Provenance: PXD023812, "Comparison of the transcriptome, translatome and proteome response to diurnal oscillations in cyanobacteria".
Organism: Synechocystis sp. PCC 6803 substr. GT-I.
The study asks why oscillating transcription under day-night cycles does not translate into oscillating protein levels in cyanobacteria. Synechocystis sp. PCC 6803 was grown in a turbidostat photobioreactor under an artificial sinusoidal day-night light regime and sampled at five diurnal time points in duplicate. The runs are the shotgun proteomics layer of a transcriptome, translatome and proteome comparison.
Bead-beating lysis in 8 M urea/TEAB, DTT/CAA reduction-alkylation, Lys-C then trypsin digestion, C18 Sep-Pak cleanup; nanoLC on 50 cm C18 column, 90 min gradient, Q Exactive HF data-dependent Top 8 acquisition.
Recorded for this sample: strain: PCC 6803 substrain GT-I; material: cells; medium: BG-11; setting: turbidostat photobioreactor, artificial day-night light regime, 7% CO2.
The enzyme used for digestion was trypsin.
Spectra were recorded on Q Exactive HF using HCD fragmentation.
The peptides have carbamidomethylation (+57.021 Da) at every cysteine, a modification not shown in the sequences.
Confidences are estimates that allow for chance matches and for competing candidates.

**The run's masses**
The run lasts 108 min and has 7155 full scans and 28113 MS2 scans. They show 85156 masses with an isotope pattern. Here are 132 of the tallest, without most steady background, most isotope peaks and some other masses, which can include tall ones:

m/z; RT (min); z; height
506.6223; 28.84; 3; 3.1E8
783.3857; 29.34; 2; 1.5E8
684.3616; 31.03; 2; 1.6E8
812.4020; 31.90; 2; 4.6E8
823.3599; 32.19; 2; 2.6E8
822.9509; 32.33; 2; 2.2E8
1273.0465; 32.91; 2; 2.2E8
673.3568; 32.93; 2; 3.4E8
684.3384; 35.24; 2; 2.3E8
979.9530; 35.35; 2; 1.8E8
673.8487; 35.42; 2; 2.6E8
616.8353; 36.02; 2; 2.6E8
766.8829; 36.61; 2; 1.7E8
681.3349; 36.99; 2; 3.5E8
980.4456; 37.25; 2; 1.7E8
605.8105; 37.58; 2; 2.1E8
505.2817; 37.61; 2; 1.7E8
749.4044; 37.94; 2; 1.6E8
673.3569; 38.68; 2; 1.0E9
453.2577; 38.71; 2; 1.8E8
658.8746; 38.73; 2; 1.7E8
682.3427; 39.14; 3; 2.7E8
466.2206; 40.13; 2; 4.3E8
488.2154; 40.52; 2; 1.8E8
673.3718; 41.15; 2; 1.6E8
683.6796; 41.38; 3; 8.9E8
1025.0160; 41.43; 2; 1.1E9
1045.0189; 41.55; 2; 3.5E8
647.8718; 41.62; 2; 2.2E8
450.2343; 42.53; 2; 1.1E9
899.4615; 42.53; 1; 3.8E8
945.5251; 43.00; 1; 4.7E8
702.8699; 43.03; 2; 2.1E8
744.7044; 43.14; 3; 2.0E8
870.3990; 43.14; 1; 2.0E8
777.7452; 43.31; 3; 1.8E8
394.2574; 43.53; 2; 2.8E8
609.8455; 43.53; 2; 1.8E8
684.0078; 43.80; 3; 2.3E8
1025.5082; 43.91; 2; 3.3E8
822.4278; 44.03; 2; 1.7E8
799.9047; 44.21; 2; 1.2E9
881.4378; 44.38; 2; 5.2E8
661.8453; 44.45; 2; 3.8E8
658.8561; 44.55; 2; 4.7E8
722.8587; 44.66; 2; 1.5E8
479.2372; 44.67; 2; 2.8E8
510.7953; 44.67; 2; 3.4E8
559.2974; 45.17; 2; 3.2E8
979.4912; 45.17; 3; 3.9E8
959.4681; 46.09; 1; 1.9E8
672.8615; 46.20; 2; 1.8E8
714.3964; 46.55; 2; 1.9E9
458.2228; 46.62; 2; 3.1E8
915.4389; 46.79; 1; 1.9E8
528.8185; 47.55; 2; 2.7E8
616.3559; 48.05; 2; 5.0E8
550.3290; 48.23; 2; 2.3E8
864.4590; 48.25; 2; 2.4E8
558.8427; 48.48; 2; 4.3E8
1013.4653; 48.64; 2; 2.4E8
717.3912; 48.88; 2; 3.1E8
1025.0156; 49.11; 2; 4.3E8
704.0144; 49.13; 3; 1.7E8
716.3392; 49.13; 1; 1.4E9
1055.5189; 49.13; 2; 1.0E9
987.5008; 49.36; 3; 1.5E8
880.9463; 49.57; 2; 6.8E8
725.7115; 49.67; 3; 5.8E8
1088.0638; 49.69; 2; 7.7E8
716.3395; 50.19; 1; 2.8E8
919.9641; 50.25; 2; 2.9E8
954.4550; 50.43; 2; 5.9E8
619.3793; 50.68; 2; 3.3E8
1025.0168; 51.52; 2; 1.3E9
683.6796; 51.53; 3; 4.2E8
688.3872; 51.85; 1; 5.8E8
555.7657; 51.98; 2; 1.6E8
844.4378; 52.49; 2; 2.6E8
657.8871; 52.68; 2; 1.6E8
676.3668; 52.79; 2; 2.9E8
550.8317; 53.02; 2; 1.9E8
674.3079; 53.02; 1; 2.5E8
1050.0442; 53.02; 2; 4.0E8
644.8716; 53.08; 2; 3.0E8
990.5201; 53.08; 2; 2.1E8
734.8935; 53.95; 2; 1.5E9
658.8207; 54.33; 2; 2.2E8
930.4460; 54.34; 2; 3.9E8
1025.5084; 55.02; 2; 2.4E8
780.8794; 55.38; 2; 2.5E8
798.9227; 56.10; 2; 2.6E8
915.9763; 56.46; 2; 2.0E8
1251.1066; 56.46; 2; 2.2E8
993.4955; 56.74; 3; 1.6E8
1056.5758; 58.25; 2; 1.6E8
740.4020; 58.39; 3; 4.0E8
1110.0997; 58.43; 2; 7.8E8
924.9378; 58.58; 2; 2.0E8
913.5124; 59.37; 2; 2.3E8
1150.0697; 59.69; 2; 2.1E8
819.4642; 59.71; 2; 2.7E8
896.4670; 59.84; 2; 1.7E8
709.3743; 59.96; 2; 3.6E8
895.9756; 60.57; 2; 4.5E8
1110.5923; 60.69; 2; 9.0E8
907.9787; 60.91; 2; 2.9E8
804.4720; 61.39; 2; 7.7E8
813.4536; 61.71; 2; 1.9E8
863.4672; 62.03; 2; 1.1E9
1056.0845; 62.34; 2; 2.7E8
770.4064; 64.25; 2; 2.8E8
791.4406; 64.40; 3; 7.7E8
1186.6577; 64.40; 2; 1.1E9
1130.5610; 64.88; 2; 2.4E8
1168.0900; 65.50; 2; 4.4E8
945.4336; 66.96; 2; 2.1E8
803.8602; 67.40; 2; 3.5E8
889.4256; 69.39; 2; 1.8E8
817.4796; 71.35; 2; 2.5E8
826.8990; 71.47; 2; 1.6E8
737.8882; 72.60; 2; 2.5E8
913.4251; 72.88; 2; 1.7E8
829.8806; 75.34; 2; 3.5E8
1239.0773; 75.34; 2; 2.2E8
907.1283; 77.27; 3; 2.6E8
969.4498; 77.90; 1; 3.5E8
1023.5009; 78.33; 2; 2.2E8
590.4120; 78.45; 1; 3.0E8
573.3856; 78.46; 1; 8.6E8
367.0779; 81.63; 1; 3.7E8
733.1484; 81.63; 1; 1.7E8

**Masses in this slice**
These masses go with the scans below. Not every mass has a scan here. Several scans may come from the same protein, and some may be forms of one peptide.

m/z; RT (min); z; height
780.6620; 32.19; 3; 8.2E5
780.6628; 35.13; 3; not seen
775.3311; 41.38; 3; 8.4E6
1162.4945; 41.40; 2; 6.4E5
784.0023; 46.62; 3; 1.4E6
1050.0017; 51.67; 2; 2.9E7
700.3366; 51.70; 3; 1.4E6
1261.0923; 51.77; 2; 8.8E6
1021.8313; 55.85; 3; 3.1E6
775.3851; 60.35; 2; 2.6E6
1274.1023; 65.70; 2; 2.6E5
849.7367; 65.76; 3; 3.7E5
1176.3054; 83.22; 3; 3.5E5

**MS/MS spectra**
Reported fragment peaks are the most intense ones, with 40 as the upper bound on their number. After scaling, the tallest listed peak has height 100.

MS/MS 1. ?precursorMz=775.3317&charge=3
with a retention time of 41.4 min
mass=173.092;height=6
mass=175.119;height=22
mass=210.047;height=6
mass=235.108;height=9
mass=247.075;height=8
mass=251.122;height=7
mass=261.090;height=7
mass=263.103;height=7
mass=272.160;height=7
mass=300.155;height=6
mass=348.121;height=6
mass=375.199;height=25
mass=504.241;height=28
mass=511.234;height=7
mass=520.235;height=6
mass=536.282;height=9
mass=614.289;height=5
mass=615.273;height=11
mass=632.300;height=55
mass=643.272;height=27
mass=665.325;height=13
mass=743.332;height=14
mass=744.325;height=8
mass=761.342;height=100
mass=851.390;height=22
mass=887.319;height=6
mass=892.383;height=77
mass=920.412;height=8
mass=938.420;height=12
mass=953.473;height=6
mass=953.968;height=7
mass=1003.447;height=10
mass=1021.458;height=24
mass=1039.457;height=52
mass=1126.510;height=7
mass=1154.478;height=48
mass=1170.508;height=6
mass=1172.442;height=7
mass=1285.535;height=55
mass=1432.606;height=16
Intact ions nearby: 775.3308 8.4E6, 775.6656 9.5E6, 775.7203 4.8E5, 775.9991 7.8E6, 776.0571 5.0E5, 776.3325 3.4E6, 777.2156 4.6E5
First choice: LGEVHEGESTMDFMEQEAER - 0.99
Protein: Elongation factor G 1 (fusA, P28371)
Matched peaks:
175.12 → y1 +R
375.20 → y3 +AE
504.24 → y4 +E
632.30 → y5 +Q
761.34 → y6 +E
892.38 → y7 +M
1154.48 → y9 +DF
300.16 → b3 +LGE
536.28 → b5 +VH
665.33 → b6 +E
851.39 → b8 +GE
938.42 → b9 +S
520.24 → b10(2+) +T
1170.51 → b11 +M
1285.54 → b12 +D
643.27 → b12(2+)
1432.61 → b13 +F
614.29 → y5-H2O
615.27 → y5-NH3
743.33 → y6-H2O
920.41 → b9-H2O
1021.46 → b10-H2O
511.23 → b10-H2O(2+)
272.16 → a3
235.11 → internal-DF-CO
247.08 → internal-MD
261.09 → internal-ME
263.10 → internal-DF
348.12 → internal-TMD

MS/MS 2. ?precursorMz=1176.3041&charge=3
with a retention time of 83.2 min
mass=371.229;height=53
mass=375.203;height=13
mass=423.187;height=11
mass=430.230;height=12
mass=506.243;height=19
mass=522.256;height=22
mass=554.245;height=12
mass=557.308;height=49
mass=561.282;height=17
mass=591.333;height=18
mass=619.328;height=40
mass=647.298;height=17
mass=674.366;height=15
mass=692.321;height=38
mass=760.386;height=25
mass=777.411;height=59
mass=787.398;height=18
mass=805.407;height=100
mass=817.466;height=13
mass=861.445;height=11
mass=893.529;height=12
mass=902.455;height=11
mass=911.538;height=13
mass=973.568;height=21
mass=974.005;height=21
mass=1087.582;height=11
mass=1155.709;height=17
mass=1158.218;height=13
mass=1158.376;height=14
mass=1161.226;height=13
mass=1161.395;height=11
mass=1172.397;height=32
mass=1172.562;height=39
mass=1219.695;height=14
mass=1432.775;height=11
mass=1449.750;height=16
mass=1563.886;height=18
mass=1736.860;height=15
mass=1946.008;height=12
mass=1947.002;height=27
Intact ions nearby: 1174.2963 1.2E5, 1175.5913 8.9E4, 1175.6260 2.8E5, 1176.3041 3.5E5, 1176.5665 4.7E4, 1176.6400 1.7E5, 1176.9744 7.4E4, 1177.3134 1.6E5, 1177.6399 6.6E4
First choice: QVETVLGAKPLVMTLPIGTEN(deam)DFVGVVDILTEK - 0.60; alternatively none of these - 0.40
Protein: Elongation factor G 1 (fusA, P28371), if the peptide is right
Matched peaks:
817.47 → y7
1219.70 → y11
1449.75 → y13 +N(deam)D
1736.86 → y16 +GTE
1947.00 → y18 +PI
974.01 → y18(2+)
1563.89 → b15-NH3

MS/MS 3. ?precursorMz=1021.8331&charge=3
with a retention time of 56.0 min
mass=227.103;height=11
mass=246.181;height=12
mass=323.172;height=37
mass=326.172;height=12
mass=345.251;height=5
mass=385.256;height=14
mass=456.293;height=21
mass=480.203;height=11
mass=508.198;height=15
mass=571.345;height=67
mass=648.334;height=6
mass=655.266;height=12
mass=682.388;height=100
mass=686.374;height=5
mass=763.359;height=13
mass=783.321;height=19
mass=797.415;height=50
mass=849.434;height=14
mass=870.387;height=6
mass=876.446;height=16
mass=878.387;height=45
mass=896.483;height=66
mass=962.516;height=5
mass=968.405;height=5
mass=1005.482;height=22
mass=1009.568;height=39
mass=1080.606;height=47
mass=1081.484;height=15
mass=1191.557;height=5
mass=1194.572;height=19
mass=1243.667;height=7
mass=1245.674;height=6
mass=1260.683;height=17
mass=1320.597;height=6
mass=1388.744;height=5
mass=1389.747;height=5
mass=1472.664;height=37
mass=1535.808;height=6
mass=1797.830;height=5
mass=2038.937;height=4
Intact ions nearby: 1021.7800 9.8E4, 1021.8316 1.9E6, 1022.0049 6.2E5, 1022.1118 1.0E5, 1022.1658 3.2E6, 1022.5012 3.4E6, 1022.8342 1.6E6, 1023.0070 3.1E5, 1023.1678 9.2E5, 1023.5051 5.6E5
First choice: EVPPQPEVDLEGEETGNYAIVDPEAPLR - 0.90
Protein: Elongation factor G 1 (fusA, P28371)
Matched peaks:
385.26 → y3 +PLR
456.29 → y4 +A
682.39 → y6 +PE
797.42 → y7 +D
896.48 → y8 +V
1009.57 → y9 +I
1080.61 → y10 +A
1243.67 → y11 +Y
326.17 → b3 +EVP
648.33 → b6 +PQP
876.45 → b8 +EV
227.10 → internal-PE
323.17 → internal-PPQ

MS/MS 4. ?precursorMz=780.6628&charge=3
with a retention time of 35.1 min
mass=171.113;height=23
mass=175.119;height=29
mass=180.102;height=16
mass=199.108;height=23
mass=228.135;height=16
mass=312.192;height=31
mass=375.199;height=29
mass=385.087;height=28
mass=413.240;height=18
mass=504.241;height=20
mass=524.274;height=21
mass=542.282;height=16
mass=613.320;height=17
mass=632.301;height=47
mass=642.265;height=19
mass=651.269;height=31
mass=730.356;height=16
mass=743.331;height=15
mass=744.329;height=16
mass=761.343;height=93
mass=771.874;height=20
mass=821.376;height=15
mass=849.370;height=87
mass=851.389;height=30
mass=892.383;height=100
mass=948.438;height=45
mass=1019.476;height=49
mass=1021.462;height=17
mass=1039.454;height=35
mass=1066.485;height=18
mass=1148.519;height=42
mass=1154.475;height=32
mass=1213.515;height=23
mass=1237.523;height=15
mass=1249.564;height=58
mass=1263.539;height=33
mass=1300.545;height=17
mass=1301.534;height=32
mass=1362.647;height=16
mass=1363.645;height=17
Compared with scan 1, the neutral mass is about 15.99 Da heavier. Recurring here: scan 1's b8, y1, y3, y4, y5, y6, y7 and y9. Moved by the same mass, divided by the ion's charge: that scan's b12 to 1301.53, b12(2+) to 651.27.
First choice: LGEVHEGESTM(ox)DFMEQEAER - 0.99
Protein: Elongation factor G 1 (fusA, P28371)
Matched peaks:
175.12 → y1 +R
375.20 → y3 +AE
504.24 → y4 +E
632.30 → y5 +Q
761.34 → y6 +E
892.38 → y7 +M
1154.48 → y9 +DF
171.11 → b2 +LG
851.39 → b8
1301.53 → b12
651.27 → b12(2+)
743.33 → y6-H2O
1237.52 → y10-CH4SO
1021.46 → b10-H2O
642.27 → b12-H2O(2+)

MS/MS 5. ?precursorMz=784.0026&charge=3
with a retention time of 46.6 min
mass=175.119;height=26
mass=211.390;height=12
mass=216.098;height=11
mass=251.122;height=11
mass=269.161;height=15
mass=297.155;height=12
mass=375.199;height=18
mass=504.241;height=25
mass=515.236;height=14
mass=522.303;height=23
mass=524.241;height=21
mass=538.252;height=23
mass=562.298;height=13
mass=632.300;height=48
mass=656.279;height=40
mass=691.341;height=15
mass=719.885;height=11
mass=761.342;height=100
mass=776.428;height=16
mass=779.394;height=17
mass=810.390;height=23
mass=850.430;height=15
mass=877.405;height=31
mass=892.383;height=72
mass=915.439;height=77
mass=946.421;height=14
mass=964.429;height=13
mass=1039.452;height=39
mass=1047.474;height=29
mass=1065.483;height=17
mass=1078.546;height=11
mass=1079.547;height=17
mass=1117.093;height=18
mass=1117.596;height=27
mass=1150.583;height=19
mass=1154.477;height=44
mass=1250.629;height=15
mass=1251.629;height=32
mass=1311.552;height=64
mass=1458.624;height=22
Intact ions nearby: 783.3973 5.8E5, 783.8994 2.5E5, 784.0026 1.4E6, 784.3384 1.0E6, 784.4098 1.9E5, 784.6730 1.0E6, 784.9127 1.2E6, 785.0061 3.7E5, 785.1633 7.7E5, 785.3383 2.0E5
Against scan 1, this peptide measures about 26.01 Da heavier. The peaks in common include that scan's y1, y3, y4, y5, y6, y7 and y9. Moved by the same mass: that scan's b5 to 562.30, b6 to 691.34, b8 to 877.41, b9 to 964.43, b12 to 1311.55.
First choice: (+26)-LGEVHEGESTMDFMEQEAER - 0.55; alternatively none of these - 0.45
Protein: Elongation factor G 1 (fusA, P28371), if the peptide is right
Matched peaks:
175.12 → y1 +R
375.20 → y3 +AE
504.24 → y4 +E
632.30 → y5 +Q
761.34 → y6 +E
892.38 → y7 +M
1039.45 → y8 +F
1154.48 → y9 +D
562.30 → b5
691.34 → b6 +E
877.41 → b8 +GE
964.43 → b9 +S
1065.48 → b10 +T
1311.55 → b12 +MD
656.28 → b12(2+)
1458.62 → b13 +F
946.42 → b9-H2O
1047.47 → b10-H2O
524.24 → b10-H2O(2+)

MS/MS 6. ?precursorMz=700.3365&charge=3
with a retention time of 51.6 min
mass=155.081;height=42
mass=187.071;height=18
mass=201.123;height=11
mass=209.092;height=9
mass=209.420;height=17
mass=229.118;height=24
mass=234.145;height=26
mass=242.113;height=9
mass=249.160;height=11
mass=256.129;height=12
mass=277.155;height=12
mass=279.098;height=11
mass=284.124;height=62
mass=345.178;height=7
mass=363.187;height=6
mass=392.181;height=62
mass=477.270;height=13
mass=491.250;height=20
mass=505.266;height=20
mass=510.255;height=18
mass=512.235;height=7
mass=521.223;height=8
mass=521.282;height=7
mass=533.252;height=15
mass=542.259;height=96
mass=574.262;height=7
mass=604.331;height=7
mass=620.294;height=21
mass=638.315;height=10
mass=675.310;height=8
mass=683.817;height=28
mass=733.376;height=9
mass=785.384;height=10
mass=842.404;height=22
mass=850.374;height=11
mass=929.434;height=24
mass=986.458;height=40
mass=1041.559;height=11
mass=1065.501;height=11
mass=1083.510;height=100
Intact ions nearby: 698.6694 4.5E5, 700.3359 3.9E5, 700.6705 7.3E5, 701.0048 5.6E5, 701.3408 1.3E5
First choice: IDYIVEPGEPGSGFQFESK - 0.99
Protein: Elongation factor G 1 (fusA, P28371)
Matched peaks:
234.15 → y2 +SK
363.19 → y3 +E
510.26 → y4 +F
638.32 → y5 +Q
785.38 → y6 +F
842.40 → y7 +G
929.43 → y8 +S
986.46 → y9 +G
1083.51 → y10 +P
542.26 → y10(2+)
683.82 → y13(2+) +PGE
229.12 → b2 +ID
392.18 → b3 +Y
505.27 → b4 +I
604.33 → b5 +V
733.38 → b6 +E
345.18 → y3-H2O
1065.50 → y10-H2O
533.25 → y10-H2O(2+)
675.31 → y13-NH3(2+)
201.12 → a2
477.27 → a4
155.08 → internal-PG
187.07 → internal-GE
242.11 → internal-PGS
249.16 → internal-YI-CO
277.16 → internal-YI
279.10 → internal-DY
284.12 → internal-EPG
491.25 → internal-DYIV
574.26 → internal-PGSGFQ

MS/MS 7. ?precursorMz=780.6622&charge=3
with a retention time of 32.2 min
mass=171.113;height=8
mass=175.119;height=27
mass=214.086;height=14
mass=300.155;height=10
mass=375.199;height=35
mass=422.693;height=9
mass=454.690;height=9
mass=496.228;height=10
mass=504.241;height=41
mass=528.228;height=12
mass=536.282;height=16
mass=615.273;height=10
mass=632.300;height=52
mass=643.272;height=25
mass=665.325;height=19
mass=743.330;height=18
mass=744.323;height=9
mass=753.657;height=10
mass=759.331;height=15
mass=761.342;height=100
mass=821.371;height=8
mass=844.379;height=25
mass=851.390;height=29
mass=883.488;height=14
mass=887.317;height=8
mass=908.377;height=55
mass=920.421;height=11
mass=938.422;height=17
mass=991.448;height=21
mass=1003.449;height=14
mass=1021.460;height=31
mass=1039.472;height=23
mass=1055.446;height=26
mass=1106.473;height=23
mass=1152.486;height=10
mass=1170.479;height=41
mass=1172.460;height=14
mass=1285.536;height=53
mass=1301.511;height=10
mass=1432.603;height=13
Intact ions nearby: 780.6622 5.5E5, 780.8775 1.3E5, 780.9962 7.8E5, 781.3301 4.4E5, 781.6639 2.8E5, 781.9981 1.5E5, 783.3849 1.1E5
Same precursor as scan 4, but 3 min earlier. A modification may sit on another residue here, which would move the fragments between the two sites. The peaks in common include scan 4's b2, b8, y1, y3, y4, y5 and y6.
First choice: LGEVHEGESTMDFM(ox)EQEAER - 0.99
Protein: Elongation factor G 1 (fusA, P28371)
Matched peaks:
175.12 → y1 +R
375.20 → y3 +AE
504.24 → y4 +E
632.30 → y5 +Q
761.34 → y6 +E
908.38 → y7 +M(ox)
454.69 → y7(2+)
1055.45 → y8 +F
528.23 → y8(2+)
1170.48 → y9 +D
1301.51 → y10 +M
171.11 → b2 +LG
300.16 → b3 +E
536.28 → b5 +VH
665.33 → b6 +E
851.39 → b8 +GE
938.42 → b9 +S
1039.47 → b10 +T
1285.54 → b12 +MD
643.27 → b12(2+)
1432.60 → b13 +F
615.27 → y5-NH3
743.33 → y6-H2O
844.38 → y7-CH4SO
422.69 → y7-CH4SO(2+)
991.45 → y8-CH4SO
496.23 → y8-CH4SO(2+)
1106.47 → y9-CH4SO
1021.46 → b10-H2O
759.33 → precursor-CH4SO(3+)

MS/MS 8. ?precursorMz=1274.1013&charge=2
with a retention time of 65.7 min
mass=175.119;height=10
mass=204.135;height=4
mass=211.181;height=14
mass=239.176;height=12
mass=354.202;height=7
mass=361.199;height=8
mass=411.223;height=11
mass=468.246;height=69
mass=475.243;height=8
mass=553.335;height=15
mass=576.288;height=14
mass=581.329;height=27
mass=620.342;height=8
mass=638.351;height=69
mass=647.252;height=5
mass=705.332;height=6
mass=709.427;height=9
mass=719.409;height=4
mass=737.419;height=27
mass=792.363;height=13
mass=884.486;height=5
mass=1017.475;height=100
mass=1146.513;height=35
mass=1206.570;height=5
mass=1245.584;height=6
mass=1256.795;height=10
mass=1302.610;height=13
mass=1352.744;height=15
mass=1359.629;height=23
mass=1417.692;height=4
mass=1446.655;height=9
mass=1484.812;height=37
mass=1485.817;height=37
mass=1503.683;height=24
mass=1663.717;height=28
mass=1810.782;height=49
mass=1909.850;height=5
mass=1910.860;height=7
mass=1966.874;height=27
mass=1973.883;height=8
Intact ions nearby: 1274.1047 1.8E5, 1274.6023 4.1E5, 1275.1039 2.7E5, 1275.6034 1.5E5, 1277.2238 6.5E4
First choice: (+26)-VLDGGIGVFCGSGGVEPQSETNWR - 0.90
Protein: Elongation factor G 1 (fusA, P28371)
Matched peaks:
175.12 → y1 +R
361.20 → y2 +W
475.24 → y3 +N
576.29 → y4 +T
705.33 → y5 +E
792.36 → y6 +S
1017.48 → y8 +PQ
1146.51 → y9 +E
1359.63 → y12 +GGV
1446.66 → y13 +S
1503.68 → y14 +G
1663.72 → y15 +C
1810.78 → y16 +F
1909.85 → y17 +V
1966.87 → y18 +G
239.18 → b2 +(+26)-VL
354.20 → b3 +D
411.22 → b4 +G
468.25 → b5 +G
581.33 → b6 +I
638.35 → b7 +G
737.42 → b8 +V
884.49 → b9 +F
1245.58 → b13
1302.61 → b14 +G
620.34 → b7-H2O
719.41 → b8-H2O
211.18 → a2
553.34 → a6
709.43 → a8
1910.86 → y17+i

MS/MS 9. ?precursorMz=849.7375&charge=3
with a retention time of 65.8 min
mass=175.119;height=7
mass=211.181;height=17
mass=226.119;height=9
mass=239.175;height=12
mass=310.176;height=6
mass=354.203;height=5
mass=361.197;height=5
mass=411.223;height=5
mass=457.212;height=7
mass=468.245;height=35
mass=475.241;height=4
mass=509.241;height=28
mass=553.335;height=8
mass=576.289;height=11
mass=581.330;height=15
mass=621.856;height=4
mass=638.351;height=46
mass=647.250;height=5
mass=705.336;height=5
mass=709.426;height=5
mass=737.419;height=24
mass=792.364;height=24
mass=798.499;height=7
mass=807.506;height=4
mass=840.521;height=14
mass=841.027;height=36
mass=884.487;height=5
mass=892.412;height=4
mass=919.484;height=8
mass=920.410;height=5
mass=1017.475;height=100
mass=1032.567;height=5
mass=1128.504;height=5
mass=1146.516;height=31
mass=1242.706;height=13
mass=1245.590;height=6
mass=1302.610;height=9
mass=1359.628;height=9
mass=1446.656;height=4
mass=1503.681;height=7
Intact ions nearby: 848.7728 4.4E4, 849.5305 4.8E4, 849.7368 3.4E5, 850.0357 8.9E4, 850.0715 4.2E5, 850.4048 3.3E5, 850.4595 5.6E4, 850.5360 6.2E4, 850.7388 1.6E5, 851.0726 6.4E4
The same neutral mass as scan 8, in a different charge state and at about the same time. Shared peaks include that scan's y4, y5, y6, y8, y9, y12, y13 and y14.
First choice: (+26)-VLDGGIGVFCGSGGVEPQSETNWR - 0.90
Protein: Elongation factor G 1 (fusA, P28371)
Matched peaks:
175.12 → y1 +R
361.20 → y2 +W
475.24 → y3 +N
576.29 → y4 +T
705.34 → y5 +E
792.36 → y6 +S
1017.48 → y8 +PQ
509.24 → y8(2+)
1146.52 → y9 +E
1359.63 → y12 +GGV
1446.66 → y13 +S
1503.68 → y14 +G
239.18 → b2 +(+26)-VL
354.20 → b3 +D
411.22 → b4 +G
468.25 → b5 +G
581.33 → b6 +I
638.35 → b7 +G
737.42 → b8 +V
884.49 → b9 +F
1245.59 → b13
1302.61 → b14 +G
1128.50 → y9-H2O
211.18 → a2
553.34 → a6
709.43 → a8
226.12 → internal-PQ

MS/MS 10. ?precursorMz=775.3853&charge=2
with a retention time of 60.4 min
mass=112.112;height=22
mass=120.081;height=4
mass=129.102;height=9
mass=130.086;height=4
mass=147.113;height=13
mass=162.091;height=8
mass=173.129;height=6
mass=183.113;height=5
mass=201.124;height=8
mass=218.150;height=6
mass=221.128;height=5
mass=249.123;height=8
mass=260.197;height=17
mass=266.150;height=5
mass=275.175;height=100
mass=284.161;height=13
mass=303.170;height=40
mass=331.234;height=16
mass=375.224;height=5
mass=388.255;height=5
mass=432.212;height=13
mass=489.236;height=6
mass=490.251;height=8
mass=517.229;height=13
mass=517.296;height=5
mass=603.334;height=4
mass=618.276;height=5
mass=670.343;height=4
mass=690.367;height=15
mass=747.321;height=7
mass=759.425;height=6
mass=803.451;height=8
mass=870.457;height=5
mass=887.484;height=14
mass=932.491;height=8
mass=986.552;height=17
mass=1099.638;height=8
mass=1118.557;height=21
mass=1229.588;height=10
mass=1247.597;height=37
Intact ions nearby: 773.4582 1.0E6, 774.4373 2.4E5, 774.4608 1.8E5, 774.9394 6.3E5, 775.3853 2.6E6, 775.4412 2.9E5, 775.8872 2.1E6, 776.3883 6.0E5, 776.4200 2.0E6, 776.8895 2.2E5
First choice: (+26)-YLEGEEISIDDIK - 0.80; alternatively none of these - 0.20
Protein: Elongation factor G 1 (fusA, P28371), if the peptide is right
Matched peaks:
147.11 → y1 +K
260.20 → y2 +I
375.22 → y3 +D
490.25 → y4 +D
603.33 → y5 +I
690.37 → y6 +S
803.45 → y7 +I
932.49 → y8 +E
1118.56 → y10 +GE
1247.60 → y11 +E
303.17 → b2 +(+26)-YL
432.21 → b3 +E
489.24 → b4 +G
618.28 → b5 +E
747.32 → b6 +E
129.10 → y1-H2O
130.09 → y1-NH3
1229.59 → y11-H2O
162.09 → a1
275.18 → a2
173.13 → internal-IS-CO
183.11 → internal-IS-H2O
201.12 → internal-IS

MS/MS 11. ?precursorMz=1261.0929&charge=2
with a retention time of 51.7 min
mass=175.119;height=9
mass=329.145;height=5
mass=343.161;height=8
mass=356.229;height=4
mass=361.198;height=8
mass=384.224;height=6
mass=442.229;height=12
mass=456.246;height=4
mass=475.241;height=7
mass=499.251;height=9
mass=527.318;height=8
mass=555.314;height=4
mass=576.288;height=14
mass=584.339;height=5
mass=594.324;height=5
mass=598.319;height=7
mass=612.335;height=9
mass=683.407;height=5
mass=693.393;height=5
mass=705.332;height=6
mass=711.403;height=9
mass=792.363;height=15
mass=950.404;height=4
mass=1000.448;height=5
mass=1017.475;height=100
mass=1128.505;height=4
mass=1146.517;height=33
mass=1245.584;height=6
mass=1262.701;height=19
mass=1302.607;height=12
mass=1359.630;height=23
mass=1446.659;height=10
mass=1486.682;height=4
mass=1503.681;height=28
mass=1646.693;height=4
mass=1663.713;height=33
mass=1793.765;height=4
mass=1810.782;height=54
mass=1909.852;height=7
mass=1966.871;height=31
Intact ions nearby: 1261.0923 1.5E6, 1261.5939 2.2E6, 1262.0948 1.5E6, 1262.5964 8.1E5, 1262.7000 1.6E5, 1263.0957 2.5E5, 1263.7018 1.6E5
Relative to scan 8, the neutral mass is about 26.02 Da lighter. Shared peaks include that scan's y9, y12, y13, y14, y15, y16, y17 and y18. Shifted by that mass: scan 8's b5 to 442.23, b6 to 555.31, b7 to 612.34, b8 to 711.40.
First choice: VLDGGIGVFCGSGGVEPQSETNWR - 0.99
Protein: Elongation factor G 1 (fusA, P28371)
Matched peaks:
175.12 → y1 +R
361.20 → y2 +W
475.24 → y3 +N
576.29 → y4 +T
705.33 → y5 +E
792.36 → y6 +S
1017.48 → y8 +PQ
1146.52 → y9 +E
1245.58 → y10 +V
1302.61 → y11 +G
1359.63 → y12 +G
1446.66 → y13 +S
1503.68 → y14 +G
1663.71 → y15 +C
1810.78 → y16 +F
1909.85 → y17 +V
1966.87 → y18 +G
442.23 → b5
555.31 → b6 +I
612.34 → b7 +G
711.40 → b8 +V
1000.45 → y8-NH3
1128.51 → y9-H2O
1646.69 → y15-NH3
1793.77 → y16-NH3
594.32 → b7-H2O
693.39 → b8-H2O
527.32 → a6
584.34 → a7
683.41 → a8
343.16 → internal-LDGG

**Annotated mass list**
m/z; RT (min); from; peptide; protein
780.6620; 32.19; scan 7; LGEVHEGESTMDFM(ox)EQEAER; fusA
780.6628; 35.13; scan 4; LGEVHEGESTM(ox)DFMEQEAER; fusA
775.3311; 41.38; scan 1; LGEVHEGESTMDFMEQEAER; fusA
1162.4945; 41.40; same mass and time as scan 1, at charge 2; LGEVHEGESTMDFMEQEAER; fusA
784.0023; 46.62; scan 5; (+26)-LGEVHEGESTMDFMEQEAER (uncertain); fusA, if the peptide is right
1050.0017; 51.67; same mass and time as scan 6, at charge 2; IDYIVEPGEPGSGFQFESK; fusA
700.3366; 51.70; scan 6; IDYIVEPGEPGSGFQFESK; fusA
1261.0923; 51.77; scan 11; VLDGGIGVFCGSGGVEPQSETNWR; fusA
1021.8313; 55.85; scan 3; EVPPQPEVDLEGEETGNYAIVDPEAPLR; fusA
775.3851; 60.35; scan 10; (+26)-YLEGEEISIDDIK (uncertain); fusA, if the peptide is right
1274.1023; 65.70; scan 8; (+26)-VLDGGIGVFCGSGGVEPQSETNWR; fusA
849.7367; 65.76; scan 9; (+26)-VLDGGIGVFCGSGGVEPQSETNWR; fusA
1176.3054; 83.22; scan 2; QVETVLGAKPLVMTLPIGTEN(deam)DFVGVVDILTEK (uncertain); fusA, if the peptide is right

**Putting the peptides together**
- Scans 1, 3, 4, 6, 7, 8, 9 and 11: 4 peptides of Elongation factor G 1 (fusA, P28371). These scans cover residues 38-57, 96-119, 282-309 and 507-525 of its 695 residues. Scans 2, 5 and 10 may belong here too.